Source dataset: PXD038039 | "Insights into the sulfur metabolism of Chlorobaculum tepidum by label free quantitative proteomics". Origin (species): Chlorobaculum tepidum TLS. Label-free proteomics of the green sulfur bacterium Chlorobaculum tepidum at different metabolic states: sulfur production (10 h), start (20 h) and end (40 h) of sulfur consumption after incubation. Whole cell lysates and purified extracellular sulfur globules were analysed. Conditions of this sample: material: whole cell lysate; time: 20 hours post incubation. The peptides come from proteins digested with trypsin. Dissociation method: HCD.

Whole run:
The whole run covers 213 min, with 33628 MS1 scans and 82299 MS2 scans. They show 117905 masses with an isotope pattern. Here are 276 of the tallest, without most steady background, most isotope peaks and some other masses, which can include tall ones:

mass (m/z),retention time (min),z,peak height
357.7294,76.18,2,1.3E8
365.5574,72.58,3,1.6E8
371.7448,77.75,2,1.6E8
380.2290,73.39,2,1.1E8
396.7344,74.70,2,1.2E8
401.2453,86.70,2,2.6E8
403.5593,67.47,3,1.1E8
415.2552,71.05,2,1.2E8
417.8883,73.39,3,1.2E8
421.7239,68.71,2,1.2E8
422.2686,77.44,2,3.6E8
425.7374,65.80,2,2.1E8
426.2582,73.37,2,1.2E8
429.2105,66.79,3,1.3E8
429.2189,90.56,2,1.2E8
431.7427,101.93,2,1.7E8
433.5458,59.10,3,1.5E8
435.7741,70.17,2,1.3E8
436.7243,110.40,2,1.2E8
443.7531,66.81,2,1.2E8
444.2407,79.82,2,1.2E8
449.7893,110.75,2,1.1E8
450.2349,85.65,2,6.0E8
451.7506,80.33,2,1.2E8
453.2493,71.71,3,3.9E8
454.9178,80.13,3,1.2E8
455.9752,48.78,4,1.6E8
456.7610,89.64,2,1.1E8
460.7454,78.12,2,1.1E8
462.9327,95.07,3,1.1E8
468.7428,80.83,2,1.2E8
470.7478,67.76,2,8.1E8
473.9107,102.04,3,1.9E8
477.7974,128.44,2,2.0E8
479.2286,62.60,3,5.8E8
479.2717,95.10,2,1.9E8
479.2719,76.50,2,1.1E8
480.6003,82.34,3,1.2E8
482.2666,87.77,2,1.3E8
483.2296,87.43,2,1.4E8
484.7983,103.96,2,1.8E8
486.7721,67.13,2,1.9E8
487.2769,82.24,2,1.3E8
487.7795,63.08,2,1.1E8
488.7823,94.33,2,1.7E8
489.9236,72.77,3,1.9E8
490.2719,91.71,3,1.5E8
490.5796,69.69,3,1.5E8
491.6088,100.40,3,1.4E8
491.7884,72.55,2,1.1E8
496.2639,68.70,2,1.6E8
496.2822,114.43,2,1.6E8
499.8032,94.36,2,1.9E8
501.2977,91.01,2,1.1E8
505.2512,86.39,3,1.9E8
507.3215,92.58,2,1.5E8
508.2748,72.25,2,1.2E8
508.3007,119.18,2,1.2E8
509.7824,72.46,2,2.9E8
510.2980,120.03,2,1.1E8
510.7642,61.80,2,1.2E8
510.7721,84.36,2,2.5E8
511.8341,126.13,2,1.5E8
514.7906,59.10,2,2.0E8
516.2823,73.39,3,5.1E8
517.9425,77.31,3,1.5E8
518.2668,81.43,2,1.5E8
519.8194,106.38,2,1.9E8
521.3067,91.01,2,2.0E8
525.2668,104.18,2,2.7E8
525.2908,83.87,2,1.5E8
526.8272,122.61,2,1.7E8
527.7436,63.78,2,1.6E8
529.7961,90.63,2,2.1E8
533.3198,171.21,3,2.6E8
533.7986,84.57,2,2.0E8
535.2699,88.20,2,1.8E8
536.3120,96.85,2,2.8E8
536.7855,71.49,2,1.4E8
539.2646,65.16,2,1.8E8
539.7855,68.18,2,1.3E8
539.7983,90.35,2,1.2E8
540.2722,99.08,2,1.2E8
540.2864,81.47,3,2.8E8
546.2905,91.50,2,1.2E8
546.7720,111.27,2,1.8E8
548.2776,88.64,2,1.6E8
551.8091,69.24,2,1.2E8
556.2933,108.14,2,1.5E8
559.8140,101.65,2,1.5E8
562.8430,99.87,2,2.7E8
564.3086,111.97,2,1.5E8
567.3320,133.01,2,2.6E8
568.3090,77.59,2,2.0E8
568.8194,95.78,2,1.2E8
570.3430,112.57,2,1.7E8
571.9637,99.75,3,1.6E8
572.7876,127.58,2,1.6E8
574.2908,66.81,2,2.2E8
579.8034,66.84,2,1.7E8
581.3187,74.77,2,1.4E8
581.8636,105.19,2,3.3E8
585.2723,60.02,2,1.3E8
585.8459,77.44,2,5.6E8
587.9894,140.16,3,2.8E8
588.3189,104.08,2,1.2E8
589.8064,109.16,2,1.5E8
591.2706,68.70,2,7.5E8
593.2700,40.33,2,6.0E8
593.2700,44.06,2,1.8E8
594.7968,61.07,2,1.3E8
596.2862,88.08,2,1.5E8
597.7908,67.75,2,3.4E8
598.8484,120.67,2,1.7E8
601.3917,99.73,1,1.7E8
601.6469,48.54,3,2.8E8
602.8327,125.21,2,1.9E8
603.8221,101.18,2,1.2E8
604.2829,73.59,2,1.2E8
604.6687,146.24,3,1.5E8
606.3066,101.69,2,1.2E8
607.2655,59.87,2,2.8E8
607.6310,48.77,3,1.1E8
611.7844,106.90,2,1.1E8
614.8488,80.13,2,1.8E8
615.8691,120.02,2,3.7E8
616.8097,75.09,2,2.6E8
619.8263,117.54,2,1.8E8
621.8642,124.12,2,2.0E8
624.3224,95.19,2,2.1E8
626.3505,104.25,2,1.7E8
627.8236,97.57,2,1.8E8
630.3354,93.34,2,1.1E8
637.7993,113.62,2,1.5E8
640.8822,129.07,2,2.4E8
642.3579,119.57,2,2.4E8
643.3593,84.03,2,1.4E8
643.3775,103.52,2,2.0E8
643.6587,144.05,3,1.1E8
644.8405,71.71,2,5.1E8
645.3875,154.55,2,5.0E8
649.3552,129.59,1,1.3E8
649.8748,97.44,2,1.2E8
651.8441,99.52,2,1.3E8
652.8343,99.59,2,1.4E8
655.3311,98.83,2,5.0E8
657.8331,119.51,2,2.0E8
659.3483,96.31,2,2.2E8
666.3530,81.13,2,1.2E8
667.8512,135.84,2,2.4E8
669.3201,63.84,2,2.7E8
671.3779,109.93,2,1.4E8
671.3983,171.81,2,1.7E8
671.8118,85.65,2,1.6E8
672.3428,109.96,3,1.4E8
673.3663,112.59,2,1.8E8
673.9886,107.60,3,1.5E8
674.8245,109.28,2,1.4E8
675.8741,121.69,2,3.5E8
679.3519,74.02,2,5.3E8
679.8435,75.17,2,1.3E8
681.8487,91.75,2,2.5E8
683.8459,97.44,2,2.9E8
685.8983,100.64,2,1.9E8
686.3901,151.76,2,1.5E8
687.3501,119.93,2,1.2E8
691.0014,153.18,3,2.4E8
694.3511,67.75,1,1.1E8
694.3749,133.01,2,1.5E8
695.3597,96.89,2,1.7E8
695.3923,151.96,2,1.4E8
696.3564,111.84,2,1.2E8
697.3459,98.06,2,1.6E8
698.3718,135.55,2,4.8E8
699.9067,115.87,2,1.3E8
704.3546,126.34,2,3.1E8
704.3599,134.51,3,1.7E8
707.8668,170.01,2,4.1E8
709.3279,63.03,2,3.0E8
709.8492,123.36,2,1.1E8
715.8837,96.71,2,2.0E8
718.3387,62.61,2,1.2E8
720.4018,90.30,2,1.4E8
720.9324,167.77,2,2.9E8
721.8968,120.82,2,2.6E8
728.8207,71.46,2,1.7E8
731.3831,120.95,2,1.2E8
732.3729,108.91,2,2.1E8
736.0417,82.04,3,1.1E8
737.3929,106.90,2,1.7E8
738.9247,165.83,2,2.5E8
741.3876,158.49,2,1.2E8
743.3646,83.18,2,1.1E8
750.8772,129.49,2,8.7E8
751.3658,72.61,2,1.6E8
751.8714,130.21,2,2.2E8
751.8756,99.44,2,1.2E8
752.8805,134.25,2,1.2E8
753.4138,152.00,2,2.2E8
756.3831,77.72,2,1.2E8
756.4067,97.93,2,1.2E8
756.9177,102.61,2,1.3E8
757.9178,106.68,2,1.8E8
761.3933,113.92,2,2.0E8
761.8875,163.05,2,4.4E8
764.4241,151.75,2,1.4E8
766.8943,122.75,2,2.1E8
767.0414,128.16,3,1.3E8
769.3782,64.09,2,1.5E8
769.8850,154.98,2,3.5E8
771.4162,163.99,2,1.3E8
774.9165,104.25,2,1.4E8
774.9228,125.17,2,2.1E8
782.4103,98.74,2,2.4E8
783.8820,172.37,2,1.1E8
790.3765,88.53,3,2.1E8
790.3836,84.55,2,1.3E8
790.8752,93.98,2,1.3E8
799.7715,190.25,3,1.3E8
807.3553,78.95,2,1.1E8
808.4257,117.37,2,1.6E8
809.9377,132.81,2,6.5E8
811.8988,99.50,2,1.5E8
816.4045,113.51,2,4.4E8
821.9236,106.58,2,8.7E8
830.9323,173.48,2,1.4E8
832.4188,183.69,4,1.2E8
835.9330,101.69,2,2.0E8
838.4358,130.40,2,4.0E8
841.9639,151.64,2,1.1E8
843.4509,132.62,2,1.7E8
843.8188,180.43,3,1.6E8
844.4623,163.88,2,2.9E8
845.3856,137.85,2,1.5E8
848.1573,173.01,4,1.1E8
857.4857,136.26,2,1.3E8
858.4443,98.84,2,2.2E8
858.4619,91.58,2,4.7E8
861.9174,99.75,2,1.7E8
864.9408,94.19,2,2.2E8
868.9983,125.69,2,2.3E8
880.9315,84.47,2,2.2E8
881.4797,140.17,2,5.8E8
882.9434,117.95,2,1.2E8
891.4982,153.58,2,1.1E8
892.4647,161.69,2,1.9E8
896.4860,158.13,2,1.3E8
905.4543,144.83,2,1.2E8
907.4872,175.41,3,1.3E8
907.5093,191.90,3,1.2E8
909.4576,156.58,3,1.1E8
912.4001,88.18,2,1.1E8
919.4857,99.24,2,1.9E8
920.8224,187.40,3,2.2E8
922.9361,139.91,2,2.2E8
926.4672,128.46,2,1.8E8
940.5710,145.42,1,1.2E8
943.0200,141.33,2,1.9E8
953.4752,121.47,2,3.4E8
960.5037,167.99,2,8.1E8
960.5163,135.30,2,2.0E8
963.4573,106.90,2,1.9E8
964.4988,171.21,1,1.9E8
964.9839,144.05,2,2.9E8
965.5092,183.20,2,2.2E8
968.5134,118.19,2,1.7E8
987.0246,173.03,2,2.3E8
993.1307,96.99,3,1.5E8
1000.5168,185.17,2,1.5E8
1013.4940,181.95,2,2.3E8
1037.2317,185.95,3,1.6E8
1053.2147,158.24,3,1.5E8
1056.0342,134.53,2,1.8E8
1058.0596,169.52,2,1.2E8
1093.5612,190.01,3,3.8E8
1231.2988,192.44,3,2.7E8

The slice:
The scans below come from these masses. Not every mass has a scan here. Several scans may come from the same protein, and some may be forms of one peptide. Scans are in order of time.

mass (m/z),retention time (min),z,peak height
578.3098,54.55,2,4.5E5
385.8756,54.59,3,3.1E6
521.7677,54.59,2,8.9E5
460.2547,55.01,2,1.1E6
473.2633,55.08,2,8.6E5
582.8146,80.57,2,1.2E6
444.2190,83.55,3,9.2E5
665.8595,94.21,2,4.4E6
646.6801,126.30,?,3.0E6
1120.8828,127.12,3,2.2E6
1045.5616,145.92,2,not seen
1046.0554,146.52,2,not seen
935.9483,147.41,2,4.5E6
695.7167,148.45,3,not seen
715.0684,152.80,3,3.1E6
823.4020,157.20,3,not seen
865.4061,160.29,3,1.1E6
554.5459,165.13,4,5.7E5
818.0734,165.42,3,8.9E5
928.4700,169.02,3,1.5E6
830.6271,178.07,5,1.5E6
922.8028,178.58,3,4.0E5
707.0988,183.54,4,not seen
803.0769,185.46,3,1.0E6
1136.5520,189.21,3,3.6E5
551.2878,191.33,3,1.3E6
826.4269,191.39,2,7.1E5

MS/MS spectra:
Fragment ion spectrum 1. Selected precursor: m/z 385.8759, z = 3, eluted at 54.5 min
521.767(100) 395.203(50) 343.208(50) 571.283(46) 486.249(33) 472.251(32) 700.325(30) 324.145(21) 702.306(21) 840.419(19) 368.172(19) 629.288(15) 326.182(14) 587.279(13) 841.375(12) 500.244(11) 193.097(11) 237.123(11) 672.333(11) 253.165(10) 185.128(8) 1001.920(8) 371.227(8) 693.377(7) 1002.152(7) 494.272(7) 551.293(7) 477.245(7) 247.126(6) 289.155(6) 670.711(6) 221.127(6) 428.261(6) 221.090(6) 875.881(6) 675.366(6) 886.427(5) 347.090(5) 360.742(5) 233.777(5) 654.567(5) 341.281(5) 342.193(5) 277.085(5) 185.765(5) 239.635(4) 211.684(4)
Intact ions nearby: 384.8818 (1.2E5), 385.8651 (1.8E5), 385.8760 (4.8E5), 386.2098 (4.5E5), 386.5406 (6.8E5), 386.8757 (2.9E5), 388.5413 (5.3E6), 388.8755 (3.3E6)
Likeliest peptide: IALRDDEPAR [very strong]
What each peak is: b2 = 185.13; y3-NH3 = 326.18; y3 = 343.21; y4 = 472.25; y8-H2O²⁺ = 477.25; y8²⁺ = 486.25; int(LRDD) = 500.24; y9²⁺ = 521.77; y5 = 587.28; y6 = 702.31; y7-NH3 = 841.38
Probable co-eluting peptide: KLEM[Oxidation]SGVGYR (3+), giving b3 = 371.23; y3 = 395.20; y4 = 494.27; y5 = 551.29

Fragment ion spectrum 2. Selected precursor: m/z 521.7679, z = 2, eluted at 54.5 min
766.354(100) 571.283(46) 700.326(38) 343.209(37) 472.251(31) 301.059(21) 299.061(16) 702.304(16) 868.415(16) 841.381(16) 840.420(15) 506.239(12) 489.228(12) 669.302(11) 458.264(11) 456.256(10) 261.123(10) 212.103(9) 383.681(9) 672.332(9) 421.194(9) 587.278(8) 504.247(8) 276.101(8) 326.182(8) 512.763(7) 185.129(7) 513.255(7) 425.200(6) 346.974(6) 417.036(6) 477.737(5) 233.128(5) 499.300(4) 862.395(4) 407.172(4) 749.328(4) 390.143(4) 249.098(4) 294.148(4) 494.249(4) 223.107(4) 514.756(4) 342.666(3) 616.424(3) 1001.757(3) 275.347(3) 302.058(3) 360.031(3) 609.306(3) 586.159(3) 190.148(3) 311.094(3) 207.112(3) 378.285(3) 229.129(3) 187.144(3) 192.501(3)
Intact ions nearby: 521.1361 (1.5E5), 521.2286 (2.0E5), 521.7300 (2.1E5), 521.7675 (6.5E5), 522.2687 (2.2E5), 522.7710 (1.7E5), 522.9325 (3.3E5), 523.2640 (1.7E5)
Against scan 1, this peptide measures about 113.08 Da lighter. The two peak together, so the shorter may have broken off the longer in the ion source. Recurring here: scan 1's y3, y4, y5 and y6.
Likeliest peptide: ALRDDEPAR [very strong]
What each peak is: b2 = 185.13; y2-NH3 = 229.13; y3-NH3 = 326.18; y3 = 343.21; y7-NH3²⁺ = 421.19; b4 = 456.26; y4 = 472.25; y8-NH3²⁺ = 477.74; precursor-H2O²⁺ = 512.76; precursor-NH3²⁺ = 513.26; b5 = 571.28; y5 = 587.28; a6 = 672.33; b6 = 700.33; y6 = 702.30; a8 = 840.42; y7-NH3 = 841.38; b8 = 868.42

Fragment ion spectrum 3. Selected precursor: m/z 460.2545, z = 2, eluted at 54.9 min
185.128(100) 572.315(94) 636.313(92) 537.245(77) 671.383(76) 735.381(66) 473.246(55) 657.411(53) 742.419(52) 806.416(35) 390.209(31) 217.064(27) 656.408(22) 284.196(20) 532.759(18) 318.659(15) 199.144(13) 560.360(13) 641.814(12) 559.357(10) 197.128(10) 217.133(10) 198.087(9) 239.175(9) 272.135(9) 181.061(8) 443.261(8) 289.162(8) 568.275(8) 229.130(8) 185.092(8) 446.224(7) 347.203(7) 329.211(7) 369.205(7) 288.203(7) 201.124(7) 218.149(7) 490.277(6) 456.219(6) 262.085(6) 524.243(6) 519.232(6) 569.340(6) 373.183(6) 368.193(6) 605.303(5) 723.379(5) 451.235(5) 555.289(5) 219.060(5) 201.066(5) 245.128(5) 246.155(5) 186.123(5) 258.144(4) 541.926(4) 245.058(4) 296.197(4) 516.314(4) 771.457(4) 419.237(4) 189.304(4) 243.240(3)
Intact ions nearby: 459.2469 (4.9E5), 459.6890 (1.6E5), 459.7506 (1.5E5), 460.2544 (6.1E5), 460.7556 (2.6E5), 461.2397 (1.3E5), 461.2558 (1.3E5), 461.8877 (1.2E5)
Likeliest peptide: LAVVM[Oxidation]TNR [very strong]
What each peak is: b2 = 185.13; int(VV) = 199.14; y2-NH3 = 272.14; b3 = 284.20; y2 = 289.16; y5²⁺ = 318.66; y6²⁺ = 368.19; y3-NH3 = 373.18; y3 = 390.21; y4-CH4SO = 473.25; y4-H2O = 519.23; y4 = 537.25; y5-CH4SO = 572.32; y5 = 636.31; y6-CH4SO = 671.38; y6 = 735.38; y7-CH4SO = 742.42; y7 = 806.42

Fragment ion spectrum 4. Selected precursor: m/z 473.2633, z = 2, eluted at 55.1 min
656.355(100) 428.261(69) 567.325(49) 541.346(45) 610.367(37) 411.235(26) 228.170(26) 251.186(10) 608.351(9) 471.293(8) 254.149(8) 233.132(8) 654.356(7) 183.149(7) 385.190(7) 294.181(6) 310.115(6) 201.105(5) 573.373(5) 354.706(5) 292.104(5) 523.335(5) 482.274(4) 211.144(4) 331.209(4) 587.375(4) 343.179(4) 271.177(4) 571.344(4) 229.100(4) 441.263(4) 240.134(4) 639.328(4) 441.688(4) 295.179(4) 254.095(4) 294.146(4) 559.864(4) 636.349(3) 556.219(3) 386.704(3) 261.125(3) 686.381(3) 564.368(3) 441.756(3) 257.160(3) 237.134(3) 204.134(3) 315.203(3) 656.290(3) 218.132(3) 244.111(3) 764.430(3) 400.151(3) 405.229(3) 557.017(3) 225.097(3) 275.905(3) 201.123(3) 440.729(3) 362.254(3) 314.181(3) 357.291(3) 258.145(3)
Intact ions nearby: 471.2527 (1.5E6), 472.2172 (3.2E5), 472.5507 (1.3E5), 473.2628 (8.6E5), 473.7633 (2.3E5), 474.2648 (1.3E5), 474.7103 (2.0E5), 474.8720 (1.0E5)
Likeliest peptide: no confident match

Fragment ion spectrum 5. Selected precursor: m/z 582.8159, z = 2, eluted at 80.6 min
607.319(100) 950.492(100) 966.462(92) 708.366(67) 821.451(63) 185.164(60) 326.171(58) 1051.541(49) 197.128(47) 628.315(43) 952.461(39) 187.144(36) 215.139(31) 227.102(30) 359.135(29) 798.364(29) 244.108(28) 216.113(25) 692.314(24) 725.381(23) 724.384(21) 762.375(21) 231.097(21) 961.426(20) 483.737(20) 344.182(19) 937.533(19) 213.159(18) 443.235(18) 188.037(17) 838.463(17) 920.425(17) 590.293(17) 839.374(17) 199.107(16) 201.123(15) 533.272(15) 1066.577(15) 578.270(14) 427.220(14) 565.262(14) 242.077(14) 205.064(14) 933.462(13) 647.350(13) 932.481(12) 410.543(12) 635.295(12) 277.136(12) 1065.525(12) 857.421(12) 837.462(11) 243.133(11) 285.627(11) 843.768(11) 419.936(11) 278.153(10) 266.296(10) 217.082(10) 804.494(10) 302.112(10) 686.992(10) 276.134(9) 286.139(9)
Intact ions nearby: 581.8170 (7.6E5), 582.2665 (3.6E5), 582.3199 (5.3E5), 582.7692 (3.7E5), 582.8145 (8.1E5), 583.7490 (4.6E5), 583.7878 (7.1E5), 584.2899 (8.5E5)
Likeliest peptide: ITELTPTAYR [very strong]
What each peak is: a2 = 187.14; b2-H2O = 197.13; b2 = 215.14; b3-H2O = 326.17; b3 = 344.18; y5-NH3 = 590.29; y5 = 607.32; y6 = 708.37; y7 = 821.45; y8-H2O = 932.48; y8-NH3 = 933.46; y8 = 950.49; y9 = 1051.54
Probable co-eluting peptide: GWDLGGAGAGM[Oxidation]R (2+), giving b2 = 244.11; b3 = 359.14; y6 = 578.27; y7 = 635.30; y8 = 692.31; y10 = 920.43

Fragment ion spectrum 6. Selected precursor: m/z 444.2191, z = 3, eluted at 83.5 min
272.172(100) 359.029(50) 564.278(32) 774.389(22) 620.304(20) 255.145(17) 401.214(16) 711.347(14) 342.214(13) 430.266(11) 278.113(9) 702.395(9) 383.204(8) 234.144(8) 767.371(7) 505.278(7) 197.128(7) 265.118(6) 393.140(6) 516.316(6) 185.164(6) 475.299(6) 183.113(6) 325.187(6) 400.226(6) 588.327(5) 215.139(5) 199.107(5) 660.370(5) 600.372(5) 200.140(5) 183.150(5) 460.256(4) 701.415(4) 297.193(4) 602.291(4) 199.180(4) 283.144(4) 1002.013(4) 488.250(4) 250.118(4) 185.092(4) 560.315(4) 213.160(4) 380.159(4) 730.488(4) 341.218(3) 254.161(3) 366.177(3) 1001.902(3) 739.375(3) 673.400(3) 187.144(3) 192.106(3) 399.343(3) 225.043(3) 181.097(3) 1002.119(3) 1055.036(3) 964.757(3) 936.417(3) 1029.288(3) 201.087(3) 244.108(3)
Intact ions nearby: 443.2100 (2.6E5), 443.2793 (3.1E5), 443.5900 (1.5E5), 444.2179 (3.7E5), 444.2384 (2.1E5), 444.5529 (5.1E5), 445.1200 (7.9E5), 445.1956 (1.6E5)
Likeliest peptide: KVNYDFYEPR [very strong]
What each peak is: y3-H2O²⁺ = 192.11; int(NY-CO) = 250.12; y2-H2O = 254.16; y2-NH3 = 255.15; y2 = 272.17; int(NY) = 278.11; b3-NH3 = 325.19; b3 = 342.21; y3-H2O = 383.20; int(NYD) = 393.14; y3 = 401.21; b4-NH3 = 488.25; b4 = 505.28; y4 = 564.28; b5-H2O = 602.29; b5 = 620.30; y5 = 711.35; a6 = 739.38; b6 = 767.37

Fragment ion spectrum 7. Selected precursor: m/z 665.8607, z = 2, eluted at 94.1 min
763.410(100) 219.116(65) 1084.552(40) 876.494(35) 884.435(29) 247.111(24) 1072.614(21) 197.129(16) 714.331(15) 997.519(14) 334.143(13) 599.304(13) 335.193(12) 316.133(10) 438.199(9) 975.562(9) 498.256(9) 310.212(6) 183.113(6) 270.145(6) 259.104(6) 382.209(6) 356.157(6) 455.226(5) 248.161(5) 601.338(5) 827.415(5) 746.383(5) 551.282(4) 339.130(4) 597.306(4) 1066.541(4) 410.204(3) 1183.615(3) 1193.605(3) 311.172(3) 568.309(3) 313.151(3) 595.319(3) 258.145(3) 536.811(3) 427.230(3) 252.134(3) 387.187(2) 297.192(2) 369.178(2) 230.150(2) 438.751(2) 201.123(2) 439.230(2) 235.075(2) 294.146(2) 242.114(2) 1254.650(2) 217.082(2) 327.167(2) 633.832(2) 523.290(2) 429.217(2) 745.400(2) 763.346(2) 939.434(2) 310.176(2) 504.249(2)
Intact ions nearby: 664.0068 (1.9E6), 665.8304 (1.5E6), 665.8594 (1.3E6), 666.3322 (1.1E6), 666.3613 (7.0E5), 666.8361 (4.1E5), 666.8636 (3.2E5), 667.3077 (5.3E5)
Likeliest peptide: SGNPVLPAGVTYR [very strong]
What each peak is: int(GVT) = 258.15; b3 = 259.10; int(PVL) = 310.21; int(NPV) = 311.17; b4-NH3 = 339.13; b4 = 356.16; y7²⁺ = 382.21; a5 = 427.23; b5-NH3 = 438.20; y8²⁺ = 438.75; y3 = 439.23; b5 = 455.23; y10²⁺ = 536.81; b6-NH3 = 551.28; b6 = 568.31; y5 = 595.32; y7-H2O = 745.40; y7-NH3 = 746.38; y7 = 763.41; y8 = 876.49; y9 = 975.56; y10 = 1072.61
Probable co-eluting peptide: M[Oxidation]VSLGIDTYSTK (2+), giving b2 = 247.11; y2 = 248.16; b3 = 334.14; y3 = 335.19; y4 = 498.26; b5 = 504.25; y5 = 599.30; y6 = 714.33; y7 = 827.42; y8 = 884.44; y9 = 997.52; y10 = 1084.55; y11 = 1183.62

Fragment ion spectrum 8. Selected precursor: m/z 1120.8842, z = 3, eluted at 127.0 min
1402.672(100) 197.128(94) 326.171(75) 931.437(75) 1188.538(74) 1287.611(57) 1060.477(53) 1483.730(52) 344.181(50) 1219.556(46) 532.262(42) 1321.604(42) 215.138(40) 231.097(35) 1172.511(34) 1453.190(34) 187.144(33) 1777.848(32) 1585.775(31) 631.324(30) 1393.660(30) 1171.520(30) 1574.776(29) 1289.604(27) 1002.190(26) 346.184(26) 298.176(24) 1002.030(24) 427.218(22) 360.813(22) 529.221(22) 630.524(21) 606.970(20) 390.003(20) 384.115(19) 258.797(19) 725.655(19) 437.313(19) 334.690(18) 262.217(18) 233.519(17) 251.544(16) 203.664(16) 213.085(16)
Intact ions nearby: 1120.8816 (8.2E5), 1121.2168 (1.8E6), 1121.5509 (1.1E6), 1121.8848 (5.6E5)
Likeliest peptide: ITELTPTAYREEAVSDTPVVQEGNEVWNGR [strong]
What each peak is: a2 = 187.14; b2-H2O = 197.13; int(TE-H2O) = 213.09; b2 = 215.14; int(TE) = 231.10; int(TPV) = 298.18; b3-H2O = 326.17; b3 = 344.18; y3 = 346.18; y4 = 532.26; y5 = 631.32; y8 = 931.44; y9 = 1060.48; y10-NH3 = 1171.52; y10 = 1188.54; y11 = 1287.61; y25-NH3²⁺ = 1393.66; y13 = 1483.73

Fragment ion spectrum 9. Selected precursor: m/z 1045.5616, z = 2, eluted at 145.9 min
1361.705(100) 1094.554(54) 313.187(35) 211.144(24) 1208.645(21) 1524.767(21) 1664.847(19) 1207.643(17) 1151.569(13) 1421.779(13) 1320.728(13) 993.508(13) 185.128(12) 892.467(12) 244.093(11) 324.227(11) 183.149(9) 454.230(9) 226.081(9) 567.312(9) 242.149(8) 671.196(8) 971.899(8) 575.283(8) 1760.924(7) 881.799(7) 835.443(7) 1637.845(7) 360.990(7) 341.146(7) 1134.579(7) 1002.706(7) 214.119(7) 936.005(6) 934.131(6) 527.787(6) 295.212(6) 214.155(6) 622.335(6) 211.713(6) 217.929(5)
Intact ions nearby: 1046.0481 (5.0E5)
Likeliest peptide: AIQINETLLTTGNGYLNVR [very strong]
What each peak is: b2 = 185.13; b3 = 313.19; y7 = 835.44; y8 = 892.47; y9 = 993.51; y10 = 1094.55; y11 = 1207.64; y11 iso1 = 1208.65; y12 = 1320.73; y13 = 1421.78; y15 = 1664.85; y16-NH3 = 1760.92
Probable co-eluting peptide: NEPLLYPLGPETGIGYTTR (2+), giving b2 = 244.09; b3 = 341.15; b4 = 454.23; b5 = 567.31; y11 = 1151.57; y13 = 1361.71; y14 = 1524.77; y15 = 1637.85

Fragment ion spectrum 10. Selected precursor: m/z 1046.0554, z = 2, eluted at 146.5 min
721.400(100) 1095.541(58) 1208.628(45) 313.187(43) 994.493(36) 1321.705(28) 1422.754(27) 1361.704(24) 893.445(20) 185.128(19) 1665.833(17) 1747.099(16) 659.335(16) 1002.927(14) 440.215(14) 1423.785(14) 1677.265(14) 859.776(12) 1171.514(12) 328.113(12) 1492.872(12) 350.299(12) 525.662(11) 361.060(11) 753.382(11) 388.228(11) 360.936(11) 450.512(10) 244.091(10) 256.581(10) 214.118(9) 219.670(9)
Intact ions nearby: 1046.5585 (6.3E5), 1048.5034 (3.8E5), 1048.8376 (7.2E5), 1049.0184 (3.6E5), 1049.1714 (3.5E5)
Compared with scan 9, the neutral mass is about 0.99 Da heavier. Recurring here: that scan's b2 and b3. Shifted by that mass: that scan's y8 to 893.45, y9 to 994.49, y10 to 1095.54, y11 to 1208.63, y12 to 1321.71.
Likeliest peptide: AIQINETLLTTGN[Deamidated]GYLNVR [very strong]
What each peak is: b2 = 185.13; int(NV) = 214.12; int(NE) = 244.09; b3 = 313.19; y3 = 388.23; y6 = 721.40; b7-NH3 = 753.38; y8 = 893.45; y9 = 994.49; y10 = 1095.54; y11 = 1208.63; y12 = 1321.71; y13 = 1422.75; y15 = 1665.83

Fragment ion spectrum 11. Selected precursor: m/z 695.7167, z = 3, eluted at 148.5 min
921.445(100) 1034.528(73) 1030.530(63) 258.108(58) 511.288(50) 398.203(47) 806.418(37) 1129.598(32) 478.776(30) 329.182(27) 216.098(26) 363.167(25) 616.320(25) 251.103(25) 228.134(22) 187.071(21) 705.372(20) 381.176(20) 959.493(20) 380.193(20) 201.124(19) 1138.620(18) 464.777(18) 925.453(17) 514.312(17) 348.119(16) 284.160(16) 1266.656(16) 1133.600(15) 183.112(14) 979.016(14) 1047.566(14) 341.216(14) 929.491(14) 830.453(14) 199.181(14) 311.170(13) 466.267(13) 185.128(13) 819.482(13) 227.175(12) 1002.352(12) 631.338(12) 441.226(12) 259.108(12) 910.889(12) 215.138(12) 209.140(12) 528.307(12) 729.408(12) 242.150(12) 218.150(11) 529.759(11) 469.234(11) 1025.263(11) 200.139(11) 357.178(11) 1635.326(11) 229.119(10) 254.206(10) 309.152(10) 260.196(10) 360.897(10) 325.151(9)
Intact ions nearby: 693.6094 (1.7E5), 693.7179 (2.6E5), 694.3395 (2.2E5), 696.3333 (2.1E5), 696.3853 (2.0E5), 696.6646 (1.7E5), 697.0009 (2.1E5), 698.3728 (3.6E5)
Likeliest peptide: KVNNLHLHVAETLTGPWR [very strong]
What each peak is: y3-NH3 = 441.23; b8²⁺ = 478.78; b9²⁺ = 528.31; y5 = 616.32; y6 = 729.41; b7 = 819.48; y7 = 830.45; y16²⁺ = 929.49; y8 = 959.49; y17²⁺ = 979.02; y9 = 1030.53; y10 = 1129.60; y11 = 1266.66

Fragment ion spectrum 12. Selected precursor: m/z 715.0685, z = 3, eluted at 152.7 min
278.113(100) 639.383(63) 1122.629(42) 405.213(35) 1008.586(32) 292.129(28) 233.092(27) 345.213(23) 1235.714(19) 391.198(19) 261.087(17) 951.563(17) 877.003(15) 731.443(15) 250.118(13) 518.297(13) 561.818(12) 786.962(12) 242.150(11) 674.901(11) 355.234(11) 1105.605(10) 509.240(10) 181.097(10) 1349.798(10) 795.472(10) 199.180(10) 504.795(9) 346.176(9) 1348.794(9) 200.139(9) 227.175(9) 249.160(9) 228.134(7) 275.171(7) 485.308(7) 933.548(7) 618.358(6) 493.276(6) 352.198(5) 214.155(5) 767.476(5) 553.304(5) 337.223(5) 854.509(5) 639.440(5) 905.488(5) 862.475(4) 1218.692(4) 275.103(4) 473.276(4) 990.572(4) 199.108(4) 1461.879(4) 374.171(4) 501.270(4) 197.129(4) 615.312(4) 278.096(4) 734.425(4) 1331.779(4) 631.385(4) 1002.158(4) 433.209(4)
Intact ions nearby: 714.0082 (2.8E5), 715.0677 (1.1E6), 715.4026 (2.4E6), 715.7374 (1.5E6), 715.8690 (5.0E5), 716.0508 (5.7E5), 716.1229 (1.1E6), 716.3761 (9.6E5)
Likeliest peptide: YNIYQLLINGPSKPGPIGAK [very strong]
What each peak is: int(LL-CO) = 199.18; y2-H2O = 200.14; int(QL-CO) = 214.16; int(LL) = 227.18; int(NI) = 228.13; int(QL) = 242.15; a2 = 250.12; b2-NH3 = 261.09; y3 = 275.17; b2 = 278.11; int(YQ) = 292.13; int(QLL) = 355.23; b3-NH3 = 374.17; b3 = 391.20; int(IYQ) = 405.21; y5 = 485.31; int(PGPIGA) = 493.28; y11²⁺ = 504.80; int(IYQL) = 518.30; y12-NH3²⁺ = 553.30; y12²⁺ = 561.82; y13²⁺ = 618.36; y7 = 639.38; y14²⁺ = 674.90; y15²⁺ = 731.44; y8 = 767.48; y16-NH3²⁺ = 786.96; y16²⁺ = 795.47; y9 = 854.51; y17²⁺ = 877.00; y18²⁺ = 933.55; y10 = 951.56; y19²⁺ = 990.57; y11 = 1008.59; y12-NH3 = 1105.61; y12 = 1122.63; y13-NH3 = 1218.69; y13 = 1235.71; y14-NH3 = 1331.78; y14 = 1348.79; y14 iso1 = 1349.80; y15 = 1461.88

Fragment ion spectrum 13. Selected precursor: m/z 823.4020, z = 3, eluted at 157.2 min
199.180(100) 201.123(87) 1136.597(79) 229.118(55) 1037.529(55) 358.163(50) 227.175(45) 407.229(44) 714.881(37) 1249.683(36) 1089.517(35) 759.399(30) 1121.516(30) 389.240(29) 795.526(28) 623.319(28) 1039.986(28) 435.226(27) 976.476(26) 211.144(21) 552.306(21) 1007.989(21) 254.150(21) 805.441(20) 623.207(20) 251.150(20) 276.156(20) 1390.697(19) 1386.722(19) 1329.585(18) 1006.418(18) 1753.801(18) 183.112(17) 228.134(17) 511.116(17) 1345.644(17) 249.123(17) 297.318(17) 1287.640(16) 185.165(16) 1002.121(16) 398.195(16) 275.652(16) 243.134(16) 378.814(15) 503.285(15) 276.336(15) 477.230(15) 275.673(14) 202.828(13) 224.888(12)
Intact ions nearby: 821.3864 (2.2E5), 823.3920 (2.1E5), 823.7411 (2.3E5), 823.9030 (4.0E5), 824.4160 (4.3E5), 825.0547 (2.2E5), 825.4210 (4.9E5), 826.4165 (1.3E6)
Likeliest peptide: LIYTGM[Oxidation]EEEHIVSDVIYGVER [strong]
What each peak is: a2 = 199.18; b2 = 227.18; int(IYTG) = 435.23; y5 = 623.32; y18-CH4SO²⁺ = 1007.99; y9 = 1037.53; y18²⁺ = 1039.99; y19-CH4SO²⁺ = 1089.52; y19²⁺ = 1121.52; y10 = 1136.60; y11 = 1249.68; y12 = 1386.72

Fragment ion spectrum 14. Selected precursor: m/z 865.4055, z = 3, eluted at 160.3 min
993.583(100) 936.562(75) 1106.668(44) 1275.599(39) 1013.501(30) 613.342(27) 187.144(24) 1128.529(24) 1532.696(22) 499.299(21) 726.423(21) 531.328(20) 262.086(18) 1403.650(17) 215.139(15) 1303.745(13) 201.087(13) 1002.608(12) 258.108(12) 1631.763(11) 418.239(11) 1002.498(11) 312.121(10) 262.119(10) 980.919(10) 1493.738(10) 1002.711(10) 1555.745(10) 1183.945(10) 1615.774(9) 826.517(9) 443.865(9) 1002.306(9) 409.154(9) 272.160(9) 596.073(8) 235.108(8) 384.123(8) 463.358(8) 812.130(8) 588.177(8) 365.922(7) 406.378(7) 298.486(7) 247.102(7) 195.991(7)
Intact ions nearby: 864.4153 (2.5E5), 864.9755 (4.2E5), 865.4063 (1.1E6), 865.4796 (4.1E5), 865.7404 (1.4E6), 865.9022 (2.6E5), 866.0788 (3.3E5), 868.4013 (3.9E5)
Likeliest peptide: FSQEAETGLVEQFDGYFDLKDR [strong]
What each peak is: b2 = 235.11; int(TGL) = 272.16; y3 = 418.24; y4 = 531.33; y8 = 1013.50; y9 = 1128.53; y10 = 1275.60; y11 = 1403.65; y12 = 1532.70; y13 = 1631.76
Probable co-eluting peptide: TIFNM[Oxidation]LGPIINPAGVR (2+), giving b2 = 215.14; y5 = 499.30; y6 = 613.34; y7 = 726.42; y9 = 936.56; y10 = 993.58; y11 = 1106.67

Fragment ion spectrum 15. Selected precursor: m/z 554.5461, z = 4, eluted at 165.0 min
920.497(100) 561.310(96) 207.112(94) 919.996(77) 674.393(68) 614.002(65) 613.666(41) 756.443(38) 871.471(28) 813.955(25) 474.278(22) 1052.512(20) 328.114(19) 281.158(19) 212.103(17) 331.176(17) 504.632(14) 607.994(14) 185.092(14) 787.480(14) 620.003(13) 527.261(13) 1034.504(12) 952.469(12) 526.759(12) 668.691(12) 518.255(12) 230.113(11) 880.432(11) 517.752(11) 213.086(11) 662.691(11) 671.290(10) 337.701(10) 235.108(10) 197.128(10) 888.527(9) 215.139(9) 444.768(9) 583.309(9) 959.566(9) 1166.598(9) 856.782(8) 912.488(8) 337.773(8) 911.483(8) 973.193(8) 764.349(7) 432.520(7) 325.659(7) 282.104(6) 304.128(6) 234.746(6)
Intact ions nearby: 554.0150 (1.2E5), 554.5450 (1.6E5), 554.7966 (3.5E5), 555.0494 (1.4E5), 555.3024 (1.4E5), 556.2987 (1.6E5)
Likeliest peptide: AASFPDDWRPIATLLSGNKR [very strong]
What each peak is: int(PD-CO) = 185.09; int(TL-H2O) = 197.13; int(SF-CO) = 207.11; b3-H2O = 212.10; int(PD) = 213.09; int(TL) = 215.14; b3 = 230.11; int(SF) = 235.11; y5²⁺ = 281.16; int(PDD) = 328.11; y6²⁺ = 337.70; y8²⁺ = 444.77; y4 = 474.28; y13³⁺ = 504.63; y5 = 561.31; y16³⁺ = 613.67; y16³⁺ iso1 = 614.00; y17³⁺ = 662.69; y6 = 674.39; y13²⁺ = 756.44; y7 = 787.48; y14²⁺ = 813.96; y15²⁺ = 871.47; y8 = 888.53; y16-NH3²⁺ = 911.48; y16²⁺ = 920.00; y16²⁺ iso1 = 920.50; y9 = 959.57

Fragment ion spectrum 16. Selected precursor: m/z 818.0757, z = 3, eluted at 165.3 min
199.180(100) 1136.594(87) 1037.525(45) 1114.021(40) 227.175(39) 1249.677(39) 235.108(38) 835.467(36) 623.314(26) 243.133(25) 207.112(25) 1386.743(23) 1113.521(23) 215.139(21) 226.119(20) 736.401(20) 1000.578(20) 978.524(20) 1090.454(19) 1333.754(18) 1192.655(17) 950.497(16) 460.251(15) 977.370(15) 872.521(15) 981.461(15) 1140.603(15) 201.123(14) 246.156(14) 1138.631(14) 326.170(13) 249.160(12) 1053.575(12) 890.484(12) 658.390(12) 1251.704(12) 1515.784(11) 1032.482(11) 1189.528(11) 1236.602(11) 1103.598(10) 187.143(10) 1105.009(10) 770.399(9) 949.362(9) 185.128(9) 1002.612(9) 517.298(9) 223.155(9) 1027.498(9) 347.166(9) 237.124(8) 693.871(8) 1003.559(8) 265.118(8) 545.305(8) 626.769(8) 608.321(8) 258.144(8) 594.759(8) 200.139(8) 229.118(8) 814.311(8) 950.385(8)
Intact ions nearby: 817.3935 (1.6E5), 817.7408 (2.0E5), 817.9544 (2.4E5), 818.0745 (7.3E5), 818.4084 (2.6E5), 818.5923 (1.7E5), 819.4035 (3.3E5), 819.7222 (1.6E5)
Relative to scan 13, the neutral mass is about 15.98 Da lighter. Recurring here: scan 13's b2, y5, y9, y10, y11 and y12. Shifted by that mass, divided by the ion's charge: that scan's y19²⁺ to 1113.52.
Likeliest peptide: LIYTGMEEEHIVSDVIYGVER [very strong]
What each peak is: a2 = 199.18; int(VE-CO) = 201.12; b2 = 227.18; int(VE) = 229.12; int(YT-CO) = 237.12; int(YT) = 265.12; y4 = 460.25; y5 = 623.31; y12²⁺ = 693.87; y6 = 736.40; y7 = 835.47; y8 = 950.50; y17²⁺ = 981.46; y9 = 1037.53; y19-NH3²⁺ = 1105.01; y19²⁺ = 1113.52; y19²⁺ iso1 = 1114.02; y10 = 1136.59; y11 = 1249.68; y12 = 1386.74; y13 = 1515.78

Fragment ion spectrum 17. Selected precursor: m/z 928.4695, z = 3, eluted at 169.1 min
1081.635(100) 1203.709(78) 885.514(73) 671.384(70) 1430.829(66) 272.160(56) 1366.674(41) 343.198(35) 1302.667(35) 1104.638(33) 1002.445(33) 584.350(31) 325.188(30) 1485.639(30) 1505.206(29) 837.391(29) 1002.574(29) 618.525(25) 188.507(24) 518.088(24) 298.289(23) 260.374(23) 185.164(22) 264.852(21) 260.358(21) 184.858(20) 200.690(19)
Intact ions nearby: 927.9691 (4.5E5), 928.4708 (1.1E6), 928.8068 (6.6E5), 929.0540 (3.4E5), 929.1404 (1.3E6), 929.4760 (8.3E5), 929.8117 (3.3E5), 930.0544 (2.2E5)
Likeliest peptide: QQNDVWSIGLYEGPDPVTLSPAAGIR [weak]
What each peak is: y6 = 584.35; y7 = 671.38; y9 = 885.51; y11 = 1081.64

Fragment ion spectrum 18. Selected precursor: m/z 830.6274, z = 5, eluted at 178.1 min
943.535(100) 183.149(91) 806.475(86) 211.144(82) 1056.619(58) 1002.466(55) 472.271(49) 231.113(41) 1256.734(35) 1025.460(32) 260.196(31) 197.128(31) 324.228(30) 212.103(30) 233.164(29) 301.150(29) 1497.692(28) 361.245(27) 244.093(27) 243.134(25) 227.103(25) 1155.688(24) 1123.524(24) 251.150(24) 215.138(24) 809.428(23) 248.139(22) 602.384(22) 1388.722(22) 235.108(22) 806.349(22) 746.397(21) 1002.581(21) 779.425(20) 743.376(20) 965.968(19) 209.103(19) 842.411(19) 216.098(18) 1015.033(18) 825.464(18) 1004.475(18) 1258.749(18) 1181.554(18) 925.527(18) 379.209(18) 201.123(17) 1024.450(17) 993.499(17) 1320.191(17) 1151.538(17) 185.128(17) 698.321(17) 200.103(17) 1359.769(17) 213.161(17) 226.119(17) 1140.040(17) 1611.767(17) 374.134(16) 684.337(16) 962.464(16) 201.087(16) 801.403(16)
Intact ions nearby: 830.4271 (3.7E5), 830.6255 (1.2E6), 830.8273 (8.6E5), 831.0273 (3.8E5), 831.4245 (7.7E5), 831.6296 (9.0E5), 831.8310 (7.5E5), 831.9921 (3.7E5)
Likeliest peptide: TAQFDLENLHNNTELGIHAASVGGSWQTVIHGFAGLTLK selected as M+2 [moderate]
What each peak is: y2 = 260.20; b3 = 301.15; y3 = 361.25; int(GIHA) = 379.21; y9²⁺ = 472.27; y6 = 602.38; y22³⁺ = 746.40; y8 = 806.48; y9-H2O = 925.53; y9 = 943.54; y10 = 1056.62; b10-H2O = 1151.54; y11 = 1155.69; y12 = 1256.73

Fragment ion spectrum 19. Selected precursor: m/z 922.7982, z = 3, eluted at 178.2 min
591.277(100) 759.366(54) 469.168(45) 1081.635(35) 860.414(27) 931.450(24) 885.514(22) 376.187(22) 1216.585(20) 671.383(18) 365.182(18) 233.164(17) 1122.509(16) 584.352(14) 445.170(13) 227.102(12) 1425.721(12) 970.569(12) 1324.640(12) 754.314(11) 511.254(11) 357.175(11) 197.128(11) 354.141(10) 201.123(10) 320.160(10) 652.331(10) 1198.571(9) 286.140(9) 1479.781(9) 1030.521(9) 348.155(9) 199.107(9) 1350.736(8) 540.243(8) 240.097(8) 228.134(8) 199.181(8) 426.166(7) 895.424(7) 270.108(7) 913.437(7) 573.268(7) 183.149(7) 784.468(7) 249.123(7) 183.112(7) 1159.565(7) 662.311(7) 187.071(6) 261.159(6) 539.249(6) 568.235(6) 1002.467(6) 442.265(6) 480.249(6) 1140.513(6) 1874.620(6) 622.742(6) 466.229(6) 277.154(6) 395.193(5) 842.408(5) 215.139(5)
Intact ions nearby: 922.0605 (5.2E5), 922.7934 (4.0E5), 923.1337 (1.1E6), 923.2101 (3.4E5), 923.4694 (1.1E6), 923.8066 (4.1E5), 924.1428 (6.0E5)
Likeliest peptide: [Gln->pyro-Glu]-QQNDVWSIGLYEGPDPVTLSPAAGIR [strong]
What each peak is: b2 = 240.10; int(GPD) = 270.11; b3 = 354.14; b4 = 469.17; a5 = 540.24; b5 = 568.24; y6 = 584.35; y7 = 671.38; b6 = 754.31; y8 = 784.47; y9 = 885.51; y11 = 1081.64; y14 = 1350.74; y15 = 1479.78

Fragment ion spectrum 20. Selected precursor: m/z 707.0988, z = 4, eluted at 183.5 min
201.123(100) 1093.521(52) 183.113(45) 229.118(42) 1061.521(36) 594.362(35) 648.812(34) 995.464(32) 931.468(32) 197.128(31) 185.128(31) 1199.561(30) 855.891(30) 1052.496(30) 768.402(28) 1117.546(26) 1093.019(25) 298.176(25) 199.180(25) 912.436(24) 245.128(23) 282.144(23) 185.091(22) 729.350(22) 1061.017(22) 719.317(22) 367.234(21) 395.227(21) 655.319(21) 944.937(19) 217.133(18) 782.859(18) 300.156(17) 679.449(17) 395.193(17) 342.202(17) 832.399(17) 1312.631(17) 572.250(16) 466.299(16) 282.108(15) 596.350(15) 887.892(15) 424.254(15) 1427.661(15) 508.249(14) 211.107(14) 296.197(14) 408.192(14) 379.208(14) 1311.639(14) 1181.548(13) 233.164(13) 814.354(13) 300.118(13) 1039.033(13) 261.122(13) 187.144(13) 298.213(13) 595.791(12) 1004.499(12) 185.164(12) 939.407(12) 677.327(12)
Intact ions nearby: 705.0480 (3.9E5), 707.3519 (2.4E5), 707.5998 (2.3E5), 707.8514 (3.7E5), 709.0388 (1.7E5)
Likeliest peptide: EVALLDPSIIFHDGHWYLFSYM[Oxidation]R [strong]
What each peak is: a2 = 201.12; b2-H2O = 211.11; b2 = 229.12; int(DPS-H2O) = 282.11; b3-H2O = 282.14; int(PSI) = 298.18; int(ALL) = 298.21; int(DPS) = 300.12; b3 = 300.16; int(LLD) = 342.20; b4-H2O = 395.23; y6-NH3²⁺ = 408.19; y4-CH4SO = 508.25; y4 = 572.25; y5-CH4SO = 655.32; y5 = 719.32; y6-CH4SO = 768.40; y12²⁺ = 814.35; y6 = 832.40; y13-CH4SO²⁺ = 855.89; y13²⁺ = 887.89; y7-CH4SO = 931.47; y7 = 995.46; y17-CH4SO²⁺ = 1061.02; y17-CH4SO²⁺ iso1 = 1061.52; y17²⁺ = 1093.02; y17²⁺ iso1 = 1093.52; y8-CH4SO = 1117.55; y8 = 1181.55

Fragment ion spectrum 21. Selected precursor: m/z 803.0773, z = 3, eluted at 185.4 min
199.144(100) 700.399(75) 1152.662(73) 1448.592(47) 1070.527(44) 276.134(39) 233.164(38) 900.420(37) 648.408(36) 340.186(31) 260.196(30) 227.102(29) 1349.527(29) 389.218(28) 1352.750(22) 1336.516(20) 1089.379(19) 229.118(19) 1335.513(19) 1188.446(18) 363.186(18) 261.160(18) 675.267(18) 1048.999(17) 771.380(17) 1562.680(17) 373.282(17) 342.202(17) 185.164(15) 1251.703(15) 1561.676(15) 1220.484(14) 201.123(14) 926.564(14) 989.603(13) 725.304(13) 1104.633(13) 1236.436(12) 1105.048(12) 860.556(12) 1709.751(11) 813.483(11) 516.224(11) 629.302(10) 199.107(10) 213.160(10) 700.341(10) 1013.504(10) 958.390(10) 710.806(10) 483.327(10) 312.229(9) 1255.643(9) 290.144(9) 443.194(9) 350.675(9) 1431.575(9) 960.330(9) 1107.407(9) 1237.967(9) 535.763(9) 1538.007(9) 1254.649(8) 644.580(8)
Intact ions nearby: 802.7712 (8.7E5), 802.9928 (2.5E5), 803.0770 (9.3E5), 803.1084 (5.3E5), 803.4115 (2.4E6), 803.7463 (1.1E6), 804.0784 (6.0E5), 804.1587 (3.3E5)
Likeliest peptide: VVLFNDDDHTFDEVIFQIIK [very strong]
What each peak is: b2 = 199.14; y2 = 260.20; b3 = 312.23; int(EVI) = 342.20; y3 = 373.28; int(IFQ) = 389.22; y4-H2O = 483.33; y5 = 648.41; y7 = 860.56; b8-H2O = 900.42; y8 = 989.60; y9 = 1104.63; y18²⁺ = 1105.05; y10 = 1251.70; y11 = 1352.75

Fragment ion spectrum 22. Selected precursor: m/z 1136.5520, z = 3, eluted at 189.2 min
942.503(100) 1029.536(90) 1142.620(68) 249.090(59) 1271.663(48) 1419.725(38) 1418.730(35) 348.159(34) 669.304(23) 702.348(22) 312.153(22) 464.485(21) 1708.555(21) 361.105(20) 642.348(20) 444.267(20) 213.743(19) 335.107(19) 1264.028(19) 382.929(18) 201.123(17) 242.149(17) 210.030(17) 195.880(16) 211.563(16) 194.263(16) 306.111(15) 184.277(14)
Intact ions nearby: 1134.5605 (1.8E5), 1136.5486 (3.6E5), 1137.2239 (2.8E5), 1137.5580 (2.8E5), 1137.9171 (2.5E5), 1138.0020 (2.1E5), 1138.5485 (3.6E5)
Likeliest peptide: M[Oxidation]TGSSLLDDGKPVDELDSLFELSPEEWLLR [weak]
What each peak is: int(SL) = 201.12; b2 = 249.09; b3 = 306.11; int(PVD) = 312.15; b7-CH4SO = 642.35; int(PVDELD) = 669.30; y7 = 942.50; y8 = 1029.54; y9 = 1142.62; y10 = 1271.66; y11 = 1418.73; y11 iso1 = 1419.73

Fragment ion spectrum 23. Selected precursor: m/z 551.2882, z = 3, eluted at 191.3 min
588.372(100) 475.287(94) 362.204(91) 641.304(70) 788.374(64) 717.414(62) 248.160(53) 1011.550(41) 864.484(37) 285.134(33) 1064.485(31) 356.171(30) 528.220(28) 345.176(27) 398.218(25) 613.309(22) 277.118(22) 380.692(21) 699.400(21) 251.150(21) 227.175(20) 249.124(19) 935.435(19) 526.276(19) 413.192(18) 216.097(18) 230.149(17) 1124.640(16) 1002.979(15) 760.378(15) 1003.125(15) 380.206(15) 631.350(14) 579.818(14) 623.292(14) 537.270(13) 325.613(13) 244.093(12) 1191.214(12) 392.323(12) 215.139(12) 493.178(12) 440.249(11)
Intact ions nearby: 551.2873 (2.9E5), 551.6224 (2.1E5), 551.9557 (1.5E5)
Likeliest peptide: DGAFHLFFELLNTK [very strong]
What each peak is: a3 = 216.10; int(LL) = 227.18; y2-H2O = 230.15; b3 = 244.09; y2 = 248.16; int(FE-CO) = 249.12; int(HL) = 251.15; int(FE) = 277.12; int(FH) = 285.13; y3-NH3 = 345.18; int(AFH) = 356.17; y3 = 362.20; int(FHL) = 398.22; int(GAFH) = 413.19; y4 = 475.29; b5 = 528.22; int(LFFE) = 537.27; y5 = 588.37; a6 = 613.31; b6-H2O = 623.29; y10²⁺ = 631.35; b6 = 641.30; y6-H2O = 699.40; y6 = 717.41; a7 = 760.38; b7 = 788.37; y7 = 864.48; b8 = 935.44; y8 = 1011.55; b9 = 1064.49; y9 = 1124.64

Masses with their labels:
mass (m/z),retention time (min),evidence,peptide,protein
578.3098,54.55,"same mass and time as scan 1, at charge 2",IALRDDEPAR,"Glycosyl hydrolase, family 65 (Q8KE52)"
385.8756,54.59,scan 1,IALRDDEPAR,"Glycosyl hydrolase, family 65 (Q8KE52)"
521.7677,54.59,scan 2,ALRDDEPAR,"Glycosyl hydrolase, family 65 (Q8KE52)"
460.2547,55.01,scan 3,LAVVM[Oxidation]TNR,"Glycosyl hydrolase, family 65 (Q8KE52)"
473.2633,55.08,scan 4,unassigned,-
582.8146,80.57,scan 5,ITELTPTAYR,Glucosamine inositolphosphorylceramide transferase 1 N-terminal domain-containing protein (Q8KFV1)
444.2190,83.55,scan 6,KVNYDFYEPR,"Glycosyl hydrolase, family 65 (Q8KE52)"
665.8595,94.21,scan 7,SGNPVLPAGVTYR,"Glycosyl hydrolase, family 65 (Q8KE52)"
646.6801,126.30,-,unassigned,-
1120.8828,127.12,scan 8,ITELTPTAYREEAVSDTPVVQEGNEVWNGR,Glucosamine inositolphosphorylceramide transferase 1 N-terminal domain-containing protein (Q8KFV1)
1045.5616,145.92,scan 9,AIQINETLLTTGNGYLNVR,"Glycosyl hydrolase, family 65 (Q8KE52)"
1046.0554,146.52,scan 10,AIQINETLLTTGN[Deamidated]GYLNVR,"Glycosyl hydrolase, family 65 (Q8KE52)"
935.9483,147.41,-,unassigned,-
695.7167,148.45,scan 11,KVNNLHLHVAETLTGPWR,Glucosamine inositolphosphorylceramide transferase 1 N-terminal domain-containing protein (Q8KFV1)
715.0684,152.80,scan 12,YNIYQLLINGPSKPGPIGAK,"Glycosyl hydrolase, family 65 (Q8KE52)"
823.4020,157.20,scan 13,LIYTGM[Oxidation]EEEHIVSDVIYGVER,"Glycosyl hydrolase, family 65 (Q8KE52)"
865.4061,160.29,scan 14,FSQEAETGLVEQFDGYFDLKDR,"Glycosyl hydrolase, family 65 (Q8KE52)"
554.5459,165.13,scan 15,AASFPDDWRPIATLLSGNKR,Glucosamine inositolphosphorylceramide transferase 1 N-terminal domain-containing protein (Q8KFV1)
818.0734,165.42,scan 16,LIYTGMEEEHIVSDVIYGVER,"Glycosyl hydrolase, family 65 (Q8KE52)"
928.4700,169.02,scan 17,QQNDVWSIGLYEGPDPVTLSPAAGIR (uncertain),"Glucosamine inositolphosphorylceramide transferase 1 N-terminal domain-containing protein (Q8KFV1), if the peptide is right"
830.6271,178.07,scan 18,TAQFDLENLHNNTELGIHAASVGGSWQTVIHGFAGLTLK selected as M+2 (uncertain),"Glycosyl hydrolase, family 65 (Q8KE52), if the peptide is right"
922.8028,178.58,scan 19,[Gln->pyro-Glu]-QQNDVWSIGLYEGPDPVTLSPAAGIR,Glucosamine inositolphosphorylceramide transferase 1 N-terminal domain-containing protein (Q8KFV1)
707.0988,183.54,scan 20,EVALLDPSIIFHDGHWYLFSYM[Oxidation]R,Glucosamine inositolphosphorylceramide transferase 1 N-terminal domain-containing protein (Q8KFV1)
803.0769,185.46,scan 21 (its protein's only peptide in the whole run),VVLFNDDDHTFDEVIFQIIK,Adaptor protein ClpS core domain-containing protein (Q8KAC6) (rests on one peptide)
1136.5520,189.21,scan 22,M[Oxidation]TGSSLLDDGKPVDELDSLFELSPEEWLLR (uncertain),"Glycosyl hydrolase, family 65 (Q8KE52), if the peptide is right"
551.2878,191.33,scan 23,DGAFHLFFELLNTK,Glucosamine inositolphosphorylceramide transferase 1 N-terminal domain-containing protein (Q8KFV1)
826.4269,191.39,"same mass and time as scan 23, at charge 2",DGAFHLFFELLNTK,Glucosamine inositolphosphorylceramide transferase 1 N-terminal domain-containing protein (Q8KFV1)

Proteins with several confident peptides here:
- Scans 1, 2, 3, 6, 7, 9, 10, 12, 13, 14 and 16: 9 peptides of Glycosyl hydrolase, family 65 (CT0838, Q8KE52). These scans cover residues 40-58, 267-274, 334-353, 437-457, 548-557, 567-588, 596-608 and 638-647 of its 791 residues. Scans 18 and 22 may belong here too.
- Scans 5, 8, 11, 15, 19, 20 and 23: 7 peptides of Glucosamine inositolphosphorylceramide transferase 1 N-terminal domain-containing protein (CT0220, Q8KFV1). These scans cover residues 34-59, 85-98, 157-217 and 265-294 of its 322 residues. Scan 17 may belong here too.